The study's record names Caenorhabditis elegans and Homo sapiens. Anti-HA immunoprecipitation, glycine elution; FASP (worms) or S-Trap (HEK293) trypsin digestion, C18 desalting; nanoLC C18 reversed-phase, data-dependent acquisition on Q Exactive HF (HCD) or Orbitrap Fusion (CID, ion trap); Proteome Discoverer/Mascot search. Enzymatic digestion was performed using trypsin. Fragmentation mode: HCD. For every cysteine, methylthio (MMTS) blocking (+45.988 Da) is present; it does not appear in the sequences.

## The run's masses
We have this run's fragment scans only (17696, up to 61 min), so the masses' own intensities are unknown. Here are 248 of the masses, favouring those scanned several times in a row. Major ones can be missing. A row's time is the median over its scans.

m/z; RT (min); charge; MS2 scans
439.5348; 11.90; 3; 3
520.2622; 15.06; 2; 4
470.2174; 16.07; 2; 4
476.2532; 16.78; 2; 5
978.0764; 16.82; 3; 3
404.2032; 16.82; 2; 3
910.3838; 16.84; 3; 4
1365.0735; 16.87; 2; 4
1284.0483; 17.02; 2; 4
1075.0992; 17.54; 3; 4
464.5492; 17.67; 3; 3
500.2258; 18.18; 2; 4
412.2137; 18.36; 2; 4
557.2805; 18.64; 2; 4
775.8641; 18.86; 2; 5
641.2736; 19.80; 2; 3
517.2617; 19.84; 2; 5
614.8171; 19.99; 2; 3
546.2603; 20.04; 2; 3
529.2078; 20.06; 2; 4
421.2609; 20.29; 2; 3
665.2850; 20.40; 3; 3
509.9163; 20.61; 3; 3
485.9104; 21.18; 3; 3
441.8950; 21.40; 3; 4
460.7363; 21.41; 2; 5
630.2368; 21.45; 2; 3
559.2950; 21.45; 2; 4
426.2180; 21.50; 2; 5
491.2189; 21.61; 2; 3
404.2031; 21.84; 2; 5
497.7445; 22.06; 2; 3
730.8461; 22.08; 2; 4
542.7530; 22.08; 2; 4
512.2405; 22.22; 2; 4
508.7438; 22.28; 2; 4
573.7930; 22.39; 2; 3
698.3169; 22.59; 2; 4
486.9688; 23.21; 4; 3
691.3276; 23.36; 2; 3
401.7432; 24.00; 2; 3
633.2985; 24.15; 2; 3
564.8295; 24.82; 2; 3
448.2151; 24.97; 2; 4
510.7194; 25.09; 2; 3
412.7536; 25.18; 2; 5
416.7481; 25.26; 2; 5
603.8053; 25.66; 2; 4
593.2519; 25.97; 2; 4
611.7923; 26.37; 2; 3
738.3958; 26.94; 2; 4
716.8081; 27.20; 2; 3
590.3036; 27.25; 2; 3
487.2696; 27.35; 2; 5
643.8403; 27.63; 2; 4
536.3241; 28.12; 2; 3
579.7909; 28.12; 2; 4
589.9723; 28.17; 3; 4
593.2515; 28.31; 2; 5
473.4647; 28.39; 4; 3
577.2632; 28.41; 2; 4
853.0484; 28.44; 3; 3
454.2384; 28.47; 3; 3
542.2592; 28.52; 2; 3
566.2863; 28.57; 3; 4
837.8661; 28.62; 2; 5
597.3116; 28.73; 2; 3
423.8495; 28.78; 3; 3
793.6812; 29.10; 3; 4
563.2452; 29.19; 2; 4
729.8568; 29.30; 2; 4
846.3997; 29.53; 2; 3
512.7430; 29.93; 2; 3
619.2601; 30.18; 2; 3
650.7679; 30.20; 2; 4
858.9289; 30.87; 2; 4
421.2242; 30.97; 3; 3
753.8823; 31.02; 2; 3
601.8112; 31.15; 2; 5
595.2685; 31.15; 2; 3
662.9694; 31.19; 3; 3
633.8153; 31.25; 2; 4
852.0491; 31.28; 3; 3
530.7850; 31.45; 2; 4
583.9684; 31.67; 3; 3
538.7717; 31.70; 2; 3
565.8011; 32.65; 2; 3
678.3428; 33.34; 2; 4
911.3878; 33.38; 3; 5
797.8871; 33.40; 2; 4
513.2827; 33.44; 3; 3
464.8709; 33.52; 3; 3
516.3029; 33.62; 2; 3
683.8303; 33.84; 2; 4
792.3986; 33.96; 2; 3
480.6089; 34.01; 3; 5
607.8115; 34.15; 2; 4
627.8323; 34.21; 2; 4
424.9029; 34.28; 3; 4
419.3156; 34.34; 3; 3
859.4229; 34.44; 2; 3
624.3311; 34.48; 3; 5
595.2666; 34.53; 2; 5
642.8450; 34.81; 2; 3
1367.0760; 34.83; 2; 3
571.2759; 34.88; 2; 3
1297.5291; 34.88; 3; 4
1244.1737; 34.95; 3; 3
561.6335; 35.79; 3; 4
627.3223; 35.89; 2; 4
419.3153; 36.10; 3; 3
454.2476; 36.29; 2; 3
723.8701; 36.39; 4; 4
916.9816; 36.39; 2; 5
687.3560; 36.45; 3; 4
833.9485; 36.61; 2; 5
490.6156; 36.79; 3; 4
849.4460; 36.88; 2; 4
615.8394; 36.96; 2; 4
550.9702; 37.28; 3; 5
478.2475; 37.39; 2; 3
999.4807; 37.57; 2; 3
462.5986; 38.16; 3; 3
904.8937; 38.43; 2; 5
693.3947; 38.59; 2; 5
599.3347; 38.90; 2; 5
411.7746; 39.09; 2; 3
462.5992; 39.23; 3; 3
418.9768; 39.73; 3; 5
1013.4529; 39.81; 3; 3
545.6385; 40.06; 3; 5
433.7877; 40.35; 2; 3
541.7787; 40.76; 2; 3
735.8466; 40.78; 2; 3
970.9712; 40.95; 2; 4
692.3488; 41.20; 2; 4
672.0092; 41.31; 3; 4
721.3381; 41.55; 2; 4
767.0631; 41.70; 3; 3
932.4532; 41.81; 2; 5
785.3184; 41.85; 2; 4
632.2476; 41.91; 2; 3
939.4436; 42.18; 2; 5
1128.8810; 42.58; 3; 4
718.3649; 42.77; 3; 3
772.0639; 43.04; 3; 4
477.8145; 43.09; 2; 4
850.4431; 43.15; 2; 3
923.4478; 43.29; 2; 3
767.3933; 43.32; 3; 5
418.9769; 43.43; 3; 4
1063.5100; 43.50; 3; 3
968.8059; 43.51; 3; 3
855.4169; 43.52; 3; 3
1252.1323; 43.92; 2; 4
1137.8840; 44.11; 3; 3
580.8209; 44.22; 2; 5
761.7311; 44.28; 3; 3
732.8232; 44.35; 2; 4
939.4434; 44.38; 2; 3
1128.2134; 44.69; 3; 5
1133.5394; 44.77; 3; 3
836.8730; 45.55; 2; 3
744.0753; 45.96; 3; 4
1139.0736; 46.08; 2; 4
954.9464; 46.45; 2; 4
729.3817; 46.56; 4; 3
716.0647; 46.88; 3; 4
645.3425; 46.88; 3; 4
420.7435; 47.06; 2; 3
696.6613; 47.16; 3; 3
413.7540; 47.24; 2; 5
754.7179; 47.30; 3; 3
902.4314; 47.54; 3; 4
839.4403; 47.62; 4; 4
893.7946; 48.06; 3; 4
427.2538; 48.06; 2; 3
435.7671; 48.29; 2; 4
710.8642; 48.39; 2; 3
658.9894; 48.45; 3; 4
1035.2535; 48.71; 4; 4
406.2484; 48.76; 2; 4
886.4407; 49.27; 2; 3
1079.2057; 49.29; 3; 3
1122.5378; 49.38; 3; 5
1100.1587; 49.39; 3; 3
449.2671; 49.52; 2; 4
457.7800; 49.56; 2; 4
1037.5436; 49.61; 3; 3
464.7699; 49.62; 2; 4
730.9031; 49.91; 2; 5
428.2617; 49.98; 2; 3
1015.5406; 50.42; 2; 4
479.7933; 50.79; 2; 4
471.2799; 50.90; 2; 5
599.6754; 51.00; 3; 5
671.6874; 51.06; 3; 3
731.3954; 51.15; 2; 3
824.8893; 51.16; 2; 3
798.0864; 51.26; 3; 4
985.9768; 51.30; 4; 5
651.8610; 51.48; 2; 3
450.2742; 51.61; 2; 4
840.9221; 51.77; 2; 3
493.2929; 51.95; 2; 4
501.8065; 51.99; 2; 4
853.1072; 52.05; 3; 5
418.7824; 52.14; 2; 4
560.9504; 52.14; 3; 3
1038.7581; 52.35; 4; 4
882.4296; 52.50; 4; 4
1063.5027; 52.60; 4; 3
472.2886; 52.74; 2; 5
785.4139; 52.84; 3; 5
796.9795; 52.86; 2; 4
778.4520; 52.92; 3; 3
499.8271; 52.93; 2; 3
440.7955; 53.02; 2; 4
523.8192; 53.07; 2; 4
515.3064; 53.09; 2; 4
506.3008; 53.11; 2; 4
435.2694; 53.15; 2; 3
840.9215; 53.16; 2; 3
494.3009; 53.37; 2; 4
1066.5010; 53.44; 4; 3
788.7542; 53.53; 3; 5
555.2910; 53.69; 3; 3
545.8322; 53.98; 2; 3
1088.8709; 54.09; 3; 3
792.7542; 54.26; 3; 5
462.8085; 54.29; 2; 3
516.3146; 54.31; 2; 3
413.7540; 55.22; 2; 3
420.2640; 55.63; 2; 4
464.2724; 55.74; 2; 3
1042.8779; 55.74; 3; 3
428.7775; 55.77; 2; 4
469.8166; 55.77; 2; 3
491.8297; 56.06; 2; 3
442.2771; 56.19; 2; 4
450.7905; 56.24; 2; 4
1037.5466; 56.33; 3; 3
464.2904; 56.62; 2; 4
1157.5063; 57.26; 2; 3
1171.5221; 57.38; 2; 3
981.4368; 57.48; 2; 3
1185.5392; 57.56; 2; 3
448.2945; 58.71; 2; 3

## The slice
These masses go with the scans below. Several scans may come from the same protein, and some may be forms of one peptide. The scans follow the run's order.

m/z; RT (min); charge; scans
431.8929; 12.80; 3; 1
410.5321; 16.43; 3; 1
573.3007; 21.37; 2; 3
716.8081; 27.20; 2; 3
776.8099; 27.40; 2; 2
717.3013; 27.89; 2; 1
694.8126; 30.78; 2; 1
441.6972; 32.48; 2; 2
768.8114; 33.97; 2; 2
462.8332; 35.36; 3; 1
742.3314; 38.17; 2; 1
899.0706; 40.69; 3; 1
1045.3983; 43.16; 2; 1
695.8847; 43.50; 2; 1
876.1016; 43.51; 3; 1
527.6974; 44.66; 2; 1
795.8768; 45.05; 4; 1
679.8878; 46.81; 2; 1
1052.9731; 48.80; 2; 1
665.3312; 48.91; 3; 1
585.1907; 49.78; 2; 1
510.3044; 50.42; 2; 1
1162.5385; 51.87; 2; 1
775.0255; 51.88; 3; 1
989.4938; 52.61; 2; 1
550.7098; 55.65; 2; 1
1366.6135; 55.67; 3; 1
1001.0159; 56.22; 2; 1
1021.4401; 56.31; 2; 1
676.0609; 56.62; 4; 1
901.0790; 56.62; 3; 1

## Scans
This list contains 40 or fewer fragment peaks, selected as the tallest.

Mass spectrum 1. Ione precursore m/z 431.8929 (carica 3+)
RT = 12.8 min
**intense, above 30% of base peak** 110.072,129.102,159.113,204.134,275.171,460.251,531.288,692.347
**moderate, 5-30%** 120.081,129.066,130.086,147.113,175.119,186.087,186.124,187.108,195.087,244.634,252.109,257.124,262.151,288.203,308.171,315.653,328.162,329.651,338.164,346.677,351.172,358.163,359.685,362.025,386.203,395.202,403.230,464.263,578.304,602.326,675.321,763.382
Best match: LGHGVNNAAGQAGK
Probability correct: 99%
Marked peaks: immonium H at 110.072, internal AG at 129.066, y1-H2O at 129.102, y1-NH3 at 130.086, y1 at 147.113, internal NA at 186.087, y2-H2O at 186.124, y2-NH3 at 187.108, internal GH at 195.087, y2 at 204.134, internal GHG at 252.109, internal NAA at 257.124, y3 at 275.171, b3 at 308.171, internal VNN at 328.162, b7-NH3(2+) at 338.164, b7(2+) at 346.677, y4-NH3 at 386.203, y4 at 403.230, y5 at 460.251, b5 at 464.263, y6 at 531.288, b6 at 578.304, y7 at 602.326, b7-NH3 at 675.321, b7 at 692.347, b8 at 763.382

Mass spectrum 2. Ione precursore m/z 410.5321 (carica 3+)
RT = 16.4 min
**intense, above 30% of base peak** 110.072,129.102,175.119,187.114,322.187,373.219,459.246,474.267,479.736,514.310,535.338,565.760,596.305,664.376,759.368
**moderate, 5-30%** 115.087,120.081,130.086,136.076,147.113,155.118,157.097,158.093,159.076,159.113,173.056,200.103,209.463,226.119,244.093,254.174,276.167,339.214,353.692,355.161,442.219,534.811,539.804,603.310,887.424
Best match: VGDAQYHHFR
Probability correct: 99%
Marked peaks: immonium H at 110.072, immonium F at 120.081, a2 at 129.102, immonium Y at 136.076, b2 at 157.097, y1-NH3 at 158.093, internal GD at 173.056, y1 at 175.119, internal AQ at 200.103, internal GDA at 244.093, y2 at 322.187, y3-NH3 at 442.219, y3 at 459.246, y7(2+) at 479.736, y9(2+) at 565.760, y4 at 596.305, y5 at 759.368, y6 at 887.424

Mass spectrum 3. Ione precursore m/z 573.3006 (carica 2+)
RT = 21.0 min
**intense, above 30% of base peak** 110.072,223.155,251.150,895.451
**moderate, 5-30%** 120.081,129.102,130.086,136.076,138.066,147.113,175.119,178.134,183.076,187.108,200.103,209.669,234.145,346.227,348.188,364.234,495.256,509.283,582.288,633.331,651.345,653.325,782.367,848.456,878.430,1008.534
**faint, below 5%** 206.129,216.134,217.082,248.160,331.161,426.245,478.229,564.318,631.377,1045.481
Best match: SFLFSSRSSK
Probability correct: 98%
Marked peaks: immonium F at 120.081, y1-H2O at 129.102, y1-NH3 at 130.086, y1 at 147.113, y2-H2O at 216.134, y2 at 234.145, b3 at 348.188, b4 at 495.256, y5 at 564.318, b5 at 582.288, y6-H2O at 633.331, y6 at 651.345

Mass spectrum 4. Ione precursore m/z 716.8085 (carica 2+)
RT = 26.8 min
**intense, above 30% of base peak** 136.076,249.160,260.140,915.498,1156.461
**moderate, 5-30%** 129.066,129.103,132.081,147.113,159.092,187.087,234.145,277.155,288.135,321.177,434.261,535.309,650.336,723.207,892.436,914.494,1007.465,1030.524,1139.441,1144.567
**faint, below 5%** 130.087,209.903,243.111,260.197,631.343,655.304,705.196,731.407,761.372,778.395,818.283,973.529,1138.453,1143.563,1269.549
Best match: YICDNQDTISSK
Probability correct: 99%
Marked peaks: y1-H2O at 129.103, y1-NH3 at 130.087, immonium Y at 136.076, y1 at 147.113, y2 at 234.145, internal NQ at 243.111, a2 at 249.160, b2 at 277.155, y3 at 321.177, y4 at 434.261, y5 at 535.309, y6 at 650.336, y7-NH3 at 761.372, y7 at 778.395, y8 at 892.436, y9 at 1007.465, y10-H2O at 1138.453, y10-NH3 at 1139.441, y10 at 1156.461, y11 at 1269.549

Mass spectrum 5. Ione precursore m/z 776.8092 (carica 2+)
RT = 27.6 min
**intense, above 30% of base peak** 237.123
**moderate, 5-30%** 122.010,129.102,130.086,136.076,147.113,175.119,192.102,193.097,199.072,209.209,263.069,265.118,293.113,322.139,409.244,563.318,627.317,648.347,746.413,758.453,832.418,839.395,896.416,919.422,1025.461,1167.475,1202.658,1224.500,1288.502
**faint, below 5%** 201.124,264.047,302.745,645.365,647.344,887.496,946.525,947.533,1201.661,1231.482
Best match: TYGGCEGPDAM(ox)YVK
Probability correct: 99%
Marked peaks: y1-H2O at 129.102, y1-NH3 at 130.086, immonium Y at 136.076, y1 at 147.113, a2 at 237.123, internal GGC at 264.047, b2 at 265.118, b3 at 322.139, y3 at 409.244, y5-CH4SO at 563.318, y5 at 627.317, y8-CH4SO at 832.418, y7 at 839.395, y8 at 896.416, y9 at 1025.461, y11-CH4SO at 1167.475, y12-CH4SO at 1224.500, y11 at 1231.482, y12 at 1288.502

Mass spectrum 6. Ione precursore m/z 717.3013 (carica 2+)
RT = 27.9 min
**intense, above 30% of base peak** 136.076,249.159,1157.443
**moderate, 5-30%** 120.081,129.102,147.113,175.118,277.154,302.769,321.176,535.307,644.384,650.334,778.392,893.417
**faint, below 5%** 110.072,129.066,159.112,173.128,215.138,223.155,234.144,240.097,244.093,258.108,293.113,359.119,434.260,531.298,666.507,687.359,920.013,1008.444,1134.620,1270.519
Against scan 4, this peptide measures about 0.99 Da heavier. Recurring here: scan 4's b2, y1, y2, y3, y4, y5, y6 and y7. Moved by the same mass: scan 4's y8 to 893.417, y9 to 1008.444, y10 to 1157.443, y11 to 1270.519.
Best match: YICDN(deam)QDTISSK
Probability correct: 98%
Marked peaks: y1-H2O at 129.102, immonium Y at 136.076, y1 at 147.113, internal TI at 215.138, y2 at 234.144, internal N(deam)Q at 244.093, a2 at 249.159, b2 at 277.154, y3 at 321.176, internal DN(deam)Q at 359.119, y4 at 434.260, y5 at 535.307, y6 at 650.334, y7 at 778.392, y8 at 893.417, y9 at 1008.444, y10 at 1157.443, y11 at 1270.519

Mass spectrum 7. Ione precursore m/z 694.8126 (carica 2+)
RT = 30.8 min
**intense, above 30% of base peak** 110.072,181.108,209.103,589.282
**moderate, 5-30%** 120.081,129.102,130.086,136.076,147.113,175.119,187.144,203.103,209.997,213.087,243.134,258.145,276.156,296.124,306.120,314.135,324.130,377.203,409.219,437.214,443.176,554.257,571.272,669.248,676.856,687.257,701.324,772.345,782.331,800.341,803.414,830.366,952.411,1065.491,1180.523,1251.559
Best match: HADICTLPDTEK
Probability correct: 99%
Marked peaks: immonium H at 110.072, y1-H2O at 129.102, y1-NH3 at 130.086, y1 at 147.113, a2 at 181.108, b2 at 209.103, internal PD at 213.087, y2-H2O at 258.145, y2 at 276.156, internal PDT-H2O at 296.124, b3-H2O at 306.120, internal PDT at 314.135, b3 at 324.130, y3 at 377.203, a4 at 409.219, b4 at 437.214, internal PDTE at 443.176, y5-H2O at 571.272, y5 at 589.282, b6-H2O at 669.248, b6 at 687.257, a7 at 772.345, b7-H2O at 782.331, b7 at 800.341, y7 at 803.414, y8 at 952.411, y9 at 1065.491, y10 at 1180.523, y11 at 1251.559

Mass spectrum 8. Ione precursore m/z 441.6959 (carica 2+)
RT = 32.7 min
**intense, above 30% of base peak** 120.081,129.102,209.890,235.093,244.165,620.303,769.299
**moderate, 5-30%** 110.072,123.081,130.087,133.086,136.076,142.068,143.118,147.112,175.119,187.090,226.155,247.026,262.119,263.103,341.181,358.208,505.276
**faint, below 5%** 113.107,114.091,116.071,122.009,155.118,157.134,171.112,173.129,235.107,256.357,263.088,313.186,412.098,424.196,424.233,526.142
Best match: LCDFNPK
Probability correct: 99%
Marked peaks: immonium F at 120.081, y1-H2O at 129.102, y1-NH3 at 130.087, y1 at 147.112, y2-H2O at 226.155, a2 at 235.093, internal DF-CO at 235.107, y2 at 244.165, internal FN at 262.119, b2 at 263.088, internal DF at 263.103, y3-NH3 at 341.181, y3 at 358.208, internal CDF at 412.098, y4 at 505.276, internal CDFN at 526.142, y5 at 620.303, y6 at 769.299

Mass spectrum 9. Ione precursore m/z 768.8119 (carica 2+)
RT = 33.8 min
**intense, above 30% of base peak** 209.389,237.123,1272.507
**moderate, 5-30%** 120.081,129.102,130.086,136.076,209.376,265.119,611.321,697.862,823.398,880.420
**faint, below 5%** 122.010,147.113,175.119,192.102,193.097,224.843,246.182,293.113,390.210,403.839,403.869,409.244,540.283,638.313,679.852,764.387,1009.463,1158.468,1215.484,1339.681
Relative to scan 5, the neutral mass is about 15.99 Da lighter. Shared peaks include that scan's b2, y1 and y3. Moved by the same mass: that scan's y5 to 611.321, y7 to 823.398, y8 to 880.420, y9 to 1009.463, y11 to 1215.484.
Best match: TYGGCEGPDAMYVK
Probability correct: 99%
Marked peaks: y1-H2O at 129.102, y1-NH3 at 130.086, immonium Y at 136.076, y1 at 147.113, a2 at 237.123, y2 at 246.182, b2 at 265.119, y3 at 409.244, y4 at 540.283, y5 at 611.321, y7 at 823.398, y8 at 880.420, y9 at 1009.463, y10 at 1158.468, y11 at 1215.484, y12 at 1272.507

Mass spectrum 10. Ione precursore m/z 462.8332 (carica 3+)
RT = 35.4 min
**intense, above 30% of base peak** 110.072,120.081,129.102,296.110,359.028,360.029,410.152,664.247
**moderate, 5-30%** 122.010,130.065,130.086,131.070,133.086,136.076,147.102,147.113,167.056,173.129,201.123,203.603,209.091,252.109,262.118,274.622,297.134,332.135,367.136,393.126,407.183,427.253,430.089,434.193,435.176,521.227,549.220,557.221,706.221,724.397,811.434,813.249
Best match: QWHNDCFNCK
Probability correct: 99%
Marked peaks: immonium H at 110.072, immonium F at 120.081, y1-H2O at 129.102, y1-NH3 at 130.086, y1 at 147.113, internal HN at 252.109, internal FN at 262.118, b4-H2O(2+) at 274.622, y2 at 296.110, b2-H2O at 297.134, b5-H2O(2+) at 332.135, internal HND at 367.136, y3-NH3 at 393.126, y3 at 410.152, b3-H2O at 434.193, b3-NH3 at 435.176, b4-NH3 at 549.220, y4 at 557.221, b5-NH3 at 664.247, y5 at 706.221, b6-NH3 at 813.249

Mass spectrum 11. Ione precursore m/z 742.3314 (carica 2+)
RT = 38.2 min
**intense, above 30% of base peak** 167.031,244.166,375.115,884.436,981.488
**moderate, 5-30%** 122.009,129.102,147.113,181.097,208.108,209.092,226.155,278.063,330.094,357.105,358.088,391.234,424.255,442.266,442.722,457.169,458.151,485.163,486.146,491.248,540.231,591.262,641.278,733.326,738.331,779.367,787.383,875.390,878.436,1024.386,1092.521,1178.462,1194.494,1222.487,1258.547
Best match: QPCQPPPVCPTPK
Probability correct: 99%
Marked peaks: y1-H2O at 129.102, y1 at 147.113, b2-H2O at 208.108, b2-NH3 at 209.092, y2-H2O at 226.155, y2 at 244.166, internal CQ at 278.063, b3-H2O at 357.105, b3-NH3 at 358.088, b3 at 375.115, internal PPPV at 391.234, y4-H2O at 424.255, y4 at 442.266, y8(2+) at 442.722, b4-H2O at 485.163, b4-NH3 at 486.146, y9(2+) at 491.248, internal PPPVC at 540.231, y5 at 591.262, internal PPVCPT at 641.278, prec-H2O(2+) at 733.326, y7 at 787.383, b8-H2O at 875.390, y8 at 884.436, y9 at 981.488, b9-H2O at 1024.386, y10-NH3 at 1092.521, b11-H2O at 1222.487, y11 at 1258.547

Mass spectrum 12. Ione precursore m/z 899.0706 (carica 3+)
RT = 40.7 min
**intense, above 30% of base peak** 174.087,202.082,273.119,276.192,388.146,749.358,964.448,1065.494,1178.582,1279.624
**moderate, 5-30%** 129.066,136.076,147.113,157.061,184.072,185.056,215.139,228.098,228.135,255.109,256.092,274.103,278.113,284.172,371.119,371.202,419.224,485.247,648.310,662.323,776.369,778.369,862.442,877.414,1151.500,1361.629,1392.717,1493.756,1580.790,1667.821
Best match: NSADCTYNLSSTLTLTSTQYNSHK
Probability correct: 99%
Marked peaks: immonium Y at 136.076, y1 at 147.113, a2 at 174.087, b2-H2O at 184.072, b2-NH3 at 185.056, b2 at 202.082, internal TL at 215.139, internal NL at 228.135, b3-H2O at 255.109, b3-NH3 at 256.092, b3 at 273.119, internal SAD at 274.103, internal YN at 278.113, y2 at 284.172, b4-NH3 at 371.119, y3 at 371.202, b4 at 388.146, y4 at 485.247, y5 at 648.310, y6 at 776.369, y7 at 877.414, y8 at 964.448, y9 at 1065.494, y10 at 1178.582, y11 at 1279.624, y12 at 1392.717, y13 at 1493.756, y14 at 1580.790, y15 at 1667.821

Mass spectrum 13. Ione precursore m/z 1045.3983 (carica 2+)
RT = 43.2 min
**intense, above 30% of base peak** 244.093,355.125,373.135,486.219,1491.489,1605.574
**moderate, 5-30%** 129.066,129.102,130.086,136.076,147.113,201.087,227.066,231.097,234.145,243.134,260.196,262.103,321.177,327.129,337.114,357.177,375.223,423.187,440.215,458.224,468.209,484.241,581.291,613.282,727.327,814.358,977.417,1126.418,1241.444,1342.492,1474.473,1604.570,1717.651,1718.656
Best match: EDQLLCTDCYSNEYSSK
Probability correct: 99%
Marked peaks: y1-H2O at 129.102, y1-NH3 at 130.086, immonium Y at 136.076, y1 at 147.113, b2-H2O at 227.066, y2 at 234.145, internal DQ at 244.093, y3 at 321.177, b3-H2O at 355.125, internal DQL at 357.177, b3 at 373.135, a4 at 458.224, b4-H2O at 468.209, y4 at 484.241, b4 at 486.219, b5-H2O at 581.291, y5 at 613.282, y6 at 727.327, y7 at 814.358, y8 at 977.417, y9 at 1126.418, y10 at 1241.444, y11 at 1342.492, y12-NH3 at 1474.473, y12 at 1491.489, y13 at 1604.570, y13 isotope at 1605.574, y14 at 1717.651, y14 isotope at 1718.656

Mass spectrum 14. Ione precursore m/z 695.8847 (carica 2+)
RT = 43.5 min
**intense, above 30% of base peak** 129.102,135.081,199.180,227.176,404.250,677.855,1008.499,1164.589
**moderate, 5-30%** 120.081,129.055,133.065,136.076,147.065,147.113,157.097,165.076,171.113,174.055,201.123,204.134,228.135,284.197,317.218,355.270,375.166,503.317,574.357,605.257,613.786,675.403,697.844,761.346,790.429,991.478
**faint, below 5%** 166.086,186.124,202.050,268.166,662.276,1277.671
Best match: ILGVW(diox)DTAVSLGK
Probability correct: 90%
Marked peaks: y1-H2O at 129.102, y1 at 147.113, internal GV at 157.097, internal LG at 171.113, y2-H2O at 186.124, a2 at 199.180, internal SL at 201.123, y2 at 204.134, b2 at 227.176, b3 at 284.197, y3 at 317.218, internal GVW(diox) at 375.166, y4 at 404.250, y5 at 503.317, y6 at 574.357, y7 at 675.403, y8 at 790.429, y9-NH3 at 991.478, y9 at 1008.499, y11 at 1164.589, y12 at 1277.671

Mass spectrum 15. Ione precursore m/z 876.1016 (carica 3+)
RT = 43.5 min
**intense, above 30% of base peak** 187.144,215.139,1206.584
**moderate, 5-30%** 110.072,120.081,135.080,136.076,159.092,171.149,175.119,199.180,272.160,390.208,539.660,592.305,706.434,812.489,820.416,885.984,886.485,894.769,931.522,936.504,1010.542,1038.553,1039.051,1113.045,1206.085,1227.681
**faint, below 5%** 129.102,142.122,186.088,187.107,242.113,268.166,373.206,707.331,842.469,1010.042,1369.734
Best match: TLGECGFTSQTARPQAPATVGLAFR as its M+1 isotope
Probability correct: 90%
Marked peaks: immonium F at 120.081, y1 at 175.119, a2 at 187.144, b2 at 215.139, b3 at 272.160, y16(2+) at 842.469, y17(2+) at 885.984, y17(2+) isotope at 886.485, y18(2+) at 936.504, y19(2+) at 1010.042, y19(2+) isotope at 1010.542, y20(2+) at 1038.553, y20(2+) isotope at 1039.051, y21(2+) at 1113.045, y23(2+) at 1206.085, y23(2+) isotope at 1206.584, y12 at 1227.681

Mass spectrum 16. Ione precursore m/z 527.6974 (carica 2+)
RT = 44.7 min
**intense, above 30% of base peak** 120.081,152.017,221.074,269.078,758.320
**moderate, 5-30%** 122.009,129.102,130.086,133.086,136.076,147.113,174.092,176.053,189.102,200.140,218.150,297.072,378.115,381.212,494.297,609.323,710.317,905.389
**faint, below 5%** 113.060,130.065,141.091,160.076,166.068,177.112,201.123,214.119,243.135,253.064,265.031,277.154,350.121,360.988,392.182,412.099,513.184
Best match: CFCDLYAK
Probability correct: 99%
Marked peaks: immonium F at 120.081, a1 at 122.009, y1-H2O at 129.102, y1-NH3 at 130.086, immonium Y at 136.076, y1 at 147.113, y2-H2O at 200.140, y2-NH3 at 201.123, y2 at 218.150, internal CD at 265.031, a2 at 269.078, internal LY at 277.154, b2 at 297.072, internal CDL at 378.115, y3 at 381.212, internal DLY at 392.182, internal FCD at 412.099, y4 at 494.297, y5 at 609.323, y6 at 758.320, y7 at 905.389

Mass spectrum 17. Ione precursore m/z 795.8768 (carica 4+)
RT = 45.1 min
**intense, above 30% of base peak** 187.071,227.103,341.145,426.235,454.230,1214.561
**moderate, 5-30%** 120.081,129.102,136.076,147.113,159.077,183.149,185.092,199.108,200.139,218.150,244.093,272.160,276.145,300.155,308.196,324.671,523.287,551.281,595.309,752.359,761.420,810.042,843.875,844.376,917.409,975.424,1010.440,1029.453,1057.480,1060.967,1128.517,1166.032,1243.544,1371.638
Best match: DAIPENLPPLTADFAEDKDVCKNYQEAK
Probability correct: 99%
Marked peaks: immonium F at 120.081, y1-H2O at 129.102, immonium Y at 136.076, y1 at 147.113, a2 at 159.077, b2 at 187.071, internal PE-CO at 199.108, y2-H2O at 200.139, y2 at 218.150, internal PE at 227.103, internal EN at 244.093, a3 at 272.160, b3 at 300.155, internal LPP at 308.196, internal PEN at 341.145, internal IPEN at 454.230, internal PENLP at 551.281, internal PPLTAD at 595.309, y6 at 752.359, y21(3+) at 810.042, y14(2+) at 843.875, y14(2+) isotope at 844.376, y15(2+) at 917.409, y17(2+) at 1010.440, y8 at 1029.453, y18(2+) at 1060.967, y9 at 1128.517, y20(2+) at 1166.032, y21(2+) at 1214.561, y10 at 1243.544, y11 at 1371.638

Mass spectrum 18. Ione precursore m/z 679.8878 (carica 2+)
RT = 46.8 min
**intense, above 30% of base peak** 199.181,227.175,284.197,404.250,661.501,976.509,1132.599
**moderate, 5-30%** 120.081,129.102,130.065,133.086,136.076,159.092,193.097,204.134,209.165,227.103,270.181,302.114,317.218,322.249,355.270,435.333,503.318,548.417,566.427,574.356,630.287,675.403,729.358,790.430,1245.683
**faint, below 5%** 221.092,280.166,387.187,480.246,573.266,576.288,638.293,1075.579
Relative to scan 14, the neutral mass is about 31.99 Da lighter. Shared peaks include that scan's b3, y2, y3, y4, y5, y6, y7 and y8. Moved by the same mass: that scan's y9 to 976.509, y11 to 1132.599, y12 to 1245.683.
Best match: ILGVWDTAVSLGK
Probability correct: 99%
Marked peaks: y1-H2O at 129.102, immonium W at 159.092, a2 at 199.181, y2 at 204.134, b2-H2O at 209.165, b2 at 227.175, internal LGV at 270.181, b3 at 284.197, internal WD at 302.114, y3 at 317.218, internal DTAV at 387.187, y4 at 404.250, y9-NH3(2+) at 480.246, y5 at 503.318, y6 at 574.356, y7 at 675.403, y8 at 790.430, y9 at 976.509, y10 at 1075.579, y11 at 1132.599, y12 at 1245.683

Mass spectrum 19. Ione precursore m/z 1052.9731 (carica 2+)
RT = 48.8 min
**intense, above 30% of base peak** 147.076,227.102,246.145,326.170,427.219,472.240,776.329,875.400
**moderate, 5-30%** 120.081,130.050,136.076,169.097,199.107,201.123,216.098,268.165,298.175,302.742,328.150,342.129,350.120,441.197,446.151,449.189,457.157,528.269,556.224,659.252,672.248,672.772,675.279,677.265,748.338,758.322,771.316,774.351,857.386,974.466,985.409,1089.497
Best match: TPEVTCVVVDVSQDDPEVQ
Probability correct: 99%
Marked peaks: y1-NH3 at 130.050, y1 at 147.076, b2 at 199.107, internal VT at 201.123, internal SQ at 216.098, internal PE at 227.102, y2 at 246.145, internal PEV at 326.170, b3 at 328.150, internal DPE at 342.129, internal VTC at 350.120, b4 at 427.219, internal DPEV at 441.197, internal SQDD at 446.151, internal VTCV at 449.189, internal DDPE at 457.157, y4 at 472.240, b5 at 528.269, b6-H2O at 659.252, internal PEVTCV at 675.279, b6 at 677.265, a7 at 748.338, b7-H2O at 758.322, b7 at 776.329, b8-H2O at 857.386, b8 at 875.400, b9 at 974.466, b10 at 1089.497

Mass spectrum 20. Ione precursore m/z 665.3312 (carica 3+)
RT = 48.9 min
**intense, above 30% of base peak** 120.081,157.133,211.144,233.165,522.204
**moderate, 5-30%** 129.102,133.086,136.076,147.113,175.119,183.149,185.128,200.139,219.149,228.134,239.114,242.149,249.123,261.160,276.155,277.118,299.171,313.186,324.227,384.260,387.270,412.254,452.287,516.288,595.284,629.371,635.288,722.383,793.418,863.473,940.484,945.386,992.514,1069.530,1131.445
Best match: AIGAVPLIQGEYM(ox)IPCEK
Probability correct: 99%
Marked peaks: y1-H2O at 129.102, immonium Y at 136.076, y1 at 147.113, a2 at 157.133, b2 at 185.128, internal GAV at 228.134, b3 at 242.149, y2 at 276.155, internal IQG at 299.171, b4 at 313.186, internal PLI at 324.227, a5 at 384.260, b5 at 412.254, internal PLIQ at 452.287, y4 at 522.204, y5 at 635.288, y7 at 945.386, y9 at 1131.445

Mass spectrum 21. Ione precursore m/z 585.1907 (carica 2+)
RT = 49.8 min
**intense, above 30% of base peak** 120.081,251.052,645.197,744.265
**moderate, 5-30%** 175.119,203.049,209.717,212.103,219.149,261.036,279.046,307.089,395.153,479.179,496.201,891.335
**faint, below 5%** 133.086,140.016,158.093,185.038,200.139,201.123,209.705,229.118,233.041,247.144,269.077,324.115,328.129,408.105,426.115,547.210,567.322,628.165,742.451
Best match: ECFVCTACR
Probability correct: 99%
Marked peaks: immonium F at 120.081, y1-NH3 at 158.093, y1 at 175.119, internal FV-CO at 219.149, internal FV at 247.144, a2 at 251.052, b2-H2O at 261.036, b2 at 279.046, y2-NH3 at 307.089, y2 at 324.115, y3 at 395.153, b3-H2O at 408.105, b3 at 426.115, y4-NH3 at 479.179, y4 at 496.201, y5-NH3 at 628.165, y5 at 645.197, y6 at 744.265, y7 at 891.335

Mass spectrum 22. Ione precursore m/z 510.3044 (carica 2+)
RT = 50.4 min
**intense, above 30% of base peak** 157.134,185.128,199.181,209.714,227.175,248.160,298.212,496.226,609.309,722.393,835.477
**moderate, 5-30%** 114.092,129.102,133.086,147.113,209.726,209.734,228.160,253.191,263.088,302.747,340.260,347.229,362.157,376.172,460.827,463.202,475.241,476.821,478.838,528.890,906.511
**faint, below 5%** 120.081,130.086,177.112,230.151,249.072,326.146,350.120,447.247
Best match: LALILCVTK
Probability correct: 99%
Marked peaks: y1-H2O at 129.102, y1-NH3 at 130.086, y1 at 147.113, a2 at 157.134, b2 at 185.128, internal LI-CO at 199.181, internal LI at 227.175, y2-H2O at 230.151, y2 at 248.160, internal CV at 249.072, internal LC at 263.088, b3 at 298.212, internal LIL at 340.260, y3 at 347.229, internal CVT at 350.120, internal LCV at 362.157, internal ILC at 376.172, internal LCVT at 463.202, internal ILCV at 475.241, y4 at 496.226, y5 at 609.309, y6 at 722.393, y7 at 835.477, y8 at 906.511

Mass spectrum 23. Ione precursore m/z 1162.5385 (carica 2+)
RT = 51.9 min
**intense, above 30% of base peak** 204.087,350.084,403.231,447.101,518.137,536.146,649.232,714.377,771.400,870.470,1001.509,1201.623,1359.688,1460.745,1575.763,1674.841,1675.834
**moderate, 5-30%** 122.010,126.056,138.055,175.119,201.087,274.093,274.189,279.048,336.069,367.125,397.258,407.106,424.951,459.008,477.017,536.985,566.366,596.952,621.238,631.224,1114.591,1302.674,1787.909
Best match: EGCEAIVDTGTSLMVGPVDEVR as its M+1 isotope
Probability correct: 99%
Marked peaks: y1 at 175.119, internal EA at 201.087, y2 at 274.189, internal CE at 279.048, b3 at 336.069, internal CEA at 350.084, y3 at 403.231, internal GCEA at 407.106, b4-H2O at 447.101, b5-H2O at 518.137, b5 at 536.146, a6 at 621.238, b6-H2O at 631.224, b6 at 649.232, y6 at 714.377, y7 at 771.400, y8 at 870.470, y9 at 1001.509, y10 at 1114.591, y11 at 1201.623, y12 at 1302.674, y13 at 1359.688, y14 at 1460.745, y15 at 1575.763, y16 at 1674.841, y16 isotope at 1675.834, y17 at 1787.909

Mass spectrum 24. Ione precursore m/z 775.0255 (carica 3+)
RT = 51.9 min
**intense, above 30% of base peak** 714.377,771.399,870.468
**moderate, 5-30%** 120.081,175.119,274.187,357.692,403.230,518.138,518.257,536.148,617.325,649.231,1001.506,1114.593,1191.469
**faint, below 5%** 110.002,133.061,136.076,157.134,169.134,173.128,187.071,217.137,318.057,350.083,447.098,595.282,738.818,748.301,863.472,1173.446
Best match: EGCEAIVDTGTSLMVGPVDEVR
Probability correct: 99%
Marked peaks: y1 at 175.119, b2 at 187.071, y2 at 274.187, b3-H2O at 318.057, internal CEA at 350.083, y6(2+) at 357.692, y3 at 403.230, b4-H2O at 447.098, b5-H2O at 518.138, y4 at 518.257, b5 at 536.148, y5 at 617.325, b6 at 649.231, y6 at 714.377, b7 at 748.301, y7 at 771.399, y8 at 870.468, y9 at 1001.506, y10 at 1114.593, b12-H2O at 1191.469

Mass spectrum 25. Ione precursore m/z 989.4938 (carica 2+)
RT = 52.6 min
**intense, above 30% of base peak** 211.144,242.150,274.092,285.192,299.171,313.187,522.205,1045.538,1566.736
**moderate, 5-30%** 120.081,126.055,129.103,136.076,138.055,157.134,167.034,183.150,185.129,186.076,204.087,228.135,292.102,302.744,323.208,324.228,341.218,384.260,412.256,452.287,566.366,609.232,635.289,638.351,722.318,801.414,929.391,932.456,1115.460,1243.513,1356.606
Relative to scan 20, this peptide measures about 16.00 Da lighter. Recurring here: scan 20's b2, b3, b4, b5, y4 and y5. Shifted by that mass: scan 20's y7 to 929.391, y9 to 1115.460.
Best match: AIGAVPLIQGEYMIPCEK
Probability correct: 99%
Marked peaks: y1-H2O at 129.103, immonium Y at 136.076, a2 at 157.134, internal PL-CO at 183.150, b2 at 185.129, internal PL at 211.144, internal GAV at 228.135, b3 at 242.150, a4 at 285.192, internal IQG at 299.171, b4 at 313.187, internal PLI at 324.228, internal IGAV at 341.218, a5 at 384.260, b5 at 412.256, internal PLIQ at 452.287, y4 at 522.205, y5 at 635.289, internal PLIQGE at 638.351, y7 at 929.391, y9 at 1115.460, y10 at 1243.513, y11 at 1356.606, y13 at 1566.736

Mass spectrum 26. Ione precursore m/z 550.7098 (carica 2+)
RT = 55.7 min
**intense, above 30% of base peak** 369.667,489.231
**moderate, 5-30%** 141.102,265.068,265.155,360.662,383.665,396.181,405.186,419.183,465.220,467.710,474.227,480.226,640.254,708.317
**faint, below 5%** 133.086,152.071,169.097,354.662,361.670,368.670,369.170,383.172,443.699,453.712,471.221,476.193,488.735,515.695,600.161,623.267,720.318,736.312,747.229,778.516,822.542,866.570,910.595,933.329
Best match: unknown

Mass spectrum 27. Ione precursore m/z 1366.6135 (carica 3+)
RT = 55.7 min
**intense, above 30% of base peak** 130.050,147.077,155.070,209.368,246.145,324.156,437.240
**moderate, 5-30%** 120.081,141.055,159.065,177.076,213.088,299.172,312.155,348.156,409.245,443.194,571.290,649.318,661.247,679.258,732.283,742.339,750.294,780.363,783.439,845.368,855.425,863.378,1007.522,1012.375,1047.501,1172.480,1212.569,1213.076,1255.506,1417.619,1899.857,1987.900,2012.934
Best match: ADDTFEALCIEPFSSPPELPDVMKPQDSGSSANEQAVQ as its M+2 isotope
Probability correct: 60%
Marked peaks: immonium F at 120.081, y1-NH3 at 130.050, y1 at 147.077, internal PD at 213.088, y2 at 246.145, y3-H2O at 299.172, internal PDV at 312.155, internal PPE at 324.156, internal FEA at 348.156, internal PPEL at 437.240, internal PDVM at 443.194, internal PDVMK at 571.290, internal PPELPD at 649.318, b6-H2O at 661.247, b6 at 679.258, b7-H2O at 732.283, y7-NH3 at 742.339, b7 at 750.294, b8-H2O at 845.368, b8 at 863.378, b9 at 1012.375, y23(2+) at 1212.569, y23(2+) isotope at 1213.076, y14 at 1417.619, y19 at 1987.900

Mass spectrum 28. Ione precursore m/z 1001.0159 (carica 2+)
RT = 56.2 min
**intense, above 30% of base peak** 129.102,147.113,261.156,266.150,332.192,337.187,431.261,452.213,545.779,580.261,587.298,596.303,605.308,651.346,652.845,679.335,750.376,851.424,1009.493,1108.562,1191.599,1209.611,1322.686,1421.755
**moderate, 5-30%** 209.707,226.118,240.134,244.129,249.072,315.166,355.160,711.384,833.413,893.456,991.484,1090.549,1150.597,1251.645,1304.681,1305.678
Best match: PPAADQVATGTVTIVCVANK
Probability correct: 90%
Marked peaks: y1-H2O at 129.102, y1 at 147.113, internal PAA at 240.134, y2-NH3 at 244.129, internal VC at 249.072, y2 at 261.156, b3 at 266.150, y3-NH3 at 315.166, y3 at 332.192, b4 at 337.187, internal PAAD at 355.160, y4 at 431.261, b5 at 452.213, y5 at 580.261, a7 at 651.346, y13-H2O(2+) at 652.845, b7 at 679.335, y14(2+) at 711.384, b8 at 750.376, b9-H2O at 833.413, b9 at 851.424, y8 at 893.456, b11-H2O at 991.484, b11 at 1009.493, b12-H2O at 1090.549, b12 at 1108.562, y11 at 1150.597, b13-H2O at 1191.599, b13 at 1209.611, y12 at 1251.645, b14-H2O at 1304.681, b14-NH3 at 1305.678, b14 at 1322.686, b15 at 1421.755

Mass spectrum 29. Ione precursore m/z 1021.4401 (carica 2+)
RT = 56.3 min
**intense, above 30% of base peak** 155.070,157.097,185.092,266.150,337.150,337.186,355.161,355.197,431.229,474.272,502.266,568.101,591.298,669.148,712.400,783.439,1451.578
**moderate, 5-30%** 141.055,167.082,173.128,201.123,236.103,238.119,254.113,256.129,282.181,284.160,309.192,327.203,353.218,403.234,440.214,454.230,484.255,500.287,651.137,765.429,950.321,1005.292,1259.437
Best match: APSVFPLAPCCGDTPSSTVT
Probability correct: 90%
Marked peaks: y2-H2O at 201.123, b3-H2O at 238.119, b3 at 256.129, internal PSV-H2O at 266.150, internal PLA at 282.181, internal PSV at 284.160, a4 at 327.203, b4-H2O at 337.186, b4 at 355.197, internal PSVF at 431.229, a5 at 474.272, b5-H2O at 484.255, b5 at 502.266, internal PCCGD at 568.101, y6 at 591.298, internal PCCGDT at 669.148, b7 at 712.400, b8-H2O at 765.429, b8 at 783.439, y12 at 1259.437, b14 at 1451.578

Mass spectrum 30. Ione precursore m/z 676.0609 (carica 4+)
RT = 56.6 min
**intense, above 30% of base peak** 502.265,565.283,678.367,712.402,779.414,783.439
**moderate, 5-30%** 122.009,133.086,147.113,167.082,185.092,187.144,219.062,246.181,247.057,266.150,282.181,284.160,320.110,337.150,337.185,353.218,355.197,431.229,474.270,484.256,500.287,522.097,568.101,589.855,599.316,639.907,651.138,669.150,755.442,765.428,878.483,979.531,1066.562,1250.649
Compared with scan 29, this peptide measures about 659.35 Da heavier. Recurring here: scan 29's b4, b5, b7 and b8. Moved by the same mass: scan 29's y6 to 1250.649 (y12 here).
Best match: APSVFPLAPCCGDTPSSTVTLGCLVK
Probability correct: 98%
Marked peaks: y1 at 147.113, internal PS-H2O at 167.082, internal PS at 185.092, internal PC-CO at 219.062, y2 at 246.181, internal PC at 247.057, internal PSV-H2O at 266.150, internal PLA at 282.181, internal PSV at 284.160, internal LGC at 320.110, b4-H2O at 337.185, b4 at 355.197, y8-NH3(2+) at 431.229, a5 at 474.270, b5-H2O at 484.256, b5 at 502.265, y5 at 565.283, internal PCCGD at 568.101, b6 at 599.316, internal PCCGDT at 669.150, y6 at 678.367, b7 at 712.402, a8 at 755.442, b8-H2O at 765.428, y7 at 779.414, b8 at 783.439, y8 at 878.483, y9 at 979.531, y10 at 1066.562, y12 at 1250.649

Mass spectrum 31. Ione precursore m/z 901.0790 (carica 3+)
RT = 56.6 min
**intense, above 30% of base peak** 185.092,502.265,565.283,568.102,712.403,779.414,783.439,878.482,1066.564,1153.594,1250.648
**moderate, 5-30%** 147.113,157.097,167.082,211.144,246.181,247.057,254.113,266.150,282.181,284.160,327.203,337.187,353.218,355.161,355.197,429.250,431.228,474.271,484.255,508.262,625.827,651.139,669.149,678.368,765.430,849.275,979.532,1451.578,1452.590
The same neutral mass as scan 30, at another charge and at about the same time. Shared peaks include that scan's y2, y5, y6, y7, y8, y9, y10 and y12.
Best match: APSVFPLAPCCGDTPSSTVTLGCLVK
Probability correct: 99%
Marked peaks: y1 at 147.113, internal PS-CO at 157.097, internal PS-H2O at 167.082, internal PS at 185.092, internal PL at 211.144, y2 at 246.181, internal PC at 247.057, internal PSV-H2O at 266.150, internal PLA at 282.181, internal PSV at 284.160, a4 at 327.203, b4-H2O at 337.187, b4 at 355.197, internal FPLA at 429.250, y8-NH3(2+) at 431.228, a5 at 474.271, b5-H2O at 484.255, b5 at 502.265, y4 at 508.262, y5 at 565.283, internal PCCGD at 568.102, y12(2+) at 625.827, internal PCCGDT at 669.149, y6 at 678.368, b7 at 712.403, b8-H2O at 765.430, y7 at 779.414, b8 at 783.439, y8 at 878.482, y9 at 979.532, y10 at 1066.564, y11 at 1153.594, y12 at 1250.648, b14 at 1451.578, b14 isotope at 1452.590

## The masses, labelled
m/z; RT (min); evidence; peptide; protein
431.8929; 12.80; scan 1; LGHGVNNAAGQAGK; a variant or close relative of SBSN
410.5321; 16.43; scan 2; VGDAQYHHFR; LGALS7
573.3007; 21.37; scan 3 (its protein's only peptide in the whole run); SFLFSSRSSK; MOB1A (rests on one peptide)
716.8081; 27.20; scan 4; YICDNQDTISSK; ALB of Bos taurus, a contaminant
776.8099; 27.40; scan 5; TYGGCEGPDAM(ox)YVK; ELOC
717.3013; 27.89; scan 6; YICDN(deam)QDTISSK; ALB of Bos taurus, a contaminant
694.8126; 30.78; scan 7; HADICTLPDTEK; ALB of Bos taurus, a contaminant
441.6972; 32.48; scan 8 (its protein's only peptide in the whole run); LCDFNPK; CLTA (or a close relative) (rests on one peptide)
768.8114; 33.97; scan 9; TYGGCEGPDAMYVK; ELOC
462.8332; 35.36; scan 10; QWHNDCFNCK; FHL2
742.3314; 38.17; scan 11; QPCQPPPVCPTPK; SPRR2G (or a close relative)
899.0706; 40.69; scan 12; NSADCTYNLSSTLTLTSTQYNSHK; -
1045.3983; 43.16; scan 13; EDQLLCTDCYSNEYSSK; FHL2
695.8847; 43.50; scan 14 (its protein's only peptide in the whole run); ILGVW(diox)DTAVSLGK; ASPRV1 (rests on one peptide)
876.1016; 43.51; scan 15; TLGECGFTSQTARPQAPATVGLAFR as its M+1 isotope; ELOB
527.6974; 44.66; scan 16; CFCDLYAK; FHL2
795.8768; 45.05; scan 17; DAIPENLPPLTADFAEDKDVCKNYQEAK; ALB of Bos taurus, a contaminant
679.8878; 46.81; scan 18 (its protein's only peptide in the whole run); ILGVWDTAVSLGK; ASPRV1 (rests on one peptide)
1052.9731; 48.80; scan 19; TPEVTCVVVDVSQDDPEVQ; -
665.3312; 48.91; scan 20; AIGAVPLIQGEYM(ox)IPCEK; CTSD
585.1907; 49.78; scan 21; ECFVCTACR; FHL2
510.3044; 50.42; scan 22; LALILCVTK; CASP14, a contaminant
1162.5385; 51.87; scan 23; EGCEAIVDTGTSLMVGPVDEVR as its M+1 isotope; CTSD
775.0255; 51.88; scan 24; EGCEAIVDTGTSLMVGPVDEVR; CTSD
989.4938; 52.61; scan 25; AIGAVPLIQGEYMIPCEK; CTSD
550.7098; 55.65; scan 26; no label; -
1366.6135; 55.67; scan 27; ADDTFEALCIEPFSSPPELPDVMKPQDSGSSANEQAVQ as its M+2 isotope (uncertain); ELOB, if the peptide is right
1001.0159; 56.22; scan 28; PPAADQVATGTVTIVCVANK; -
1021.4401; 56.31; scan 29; APSVFPLAPCCGDTPSSTVT; -
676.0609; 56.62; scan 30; APSVFPLAPCCGDTPSSTVTLGCLVK; -
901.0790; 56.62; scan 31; APSVFPLAPCCGDTPSSTVTLGCLVK; -

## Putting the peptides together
- Scans 4, 6, 7 and 17: 3 peptides of Albumin (ALB, P02769, Bos taurus), a common contaminant. These scans cover residues 286-297, 319-346 and 533-544 of its 607 residues.
- Scans 10, 13, 16 and 21: 4 peptides of Four and a half LIM domains protein 2 (FHL2, Q14192). These scans cover residues 84-100, 184-192, 212-219 and 243-252 of its 279 residues.
- Scans 20, 23, 24 and 25: 2 peptides of Cathepsin D (CTSD, P07339). These scans cover residues 288-309 and 314-331 of its 412 residues.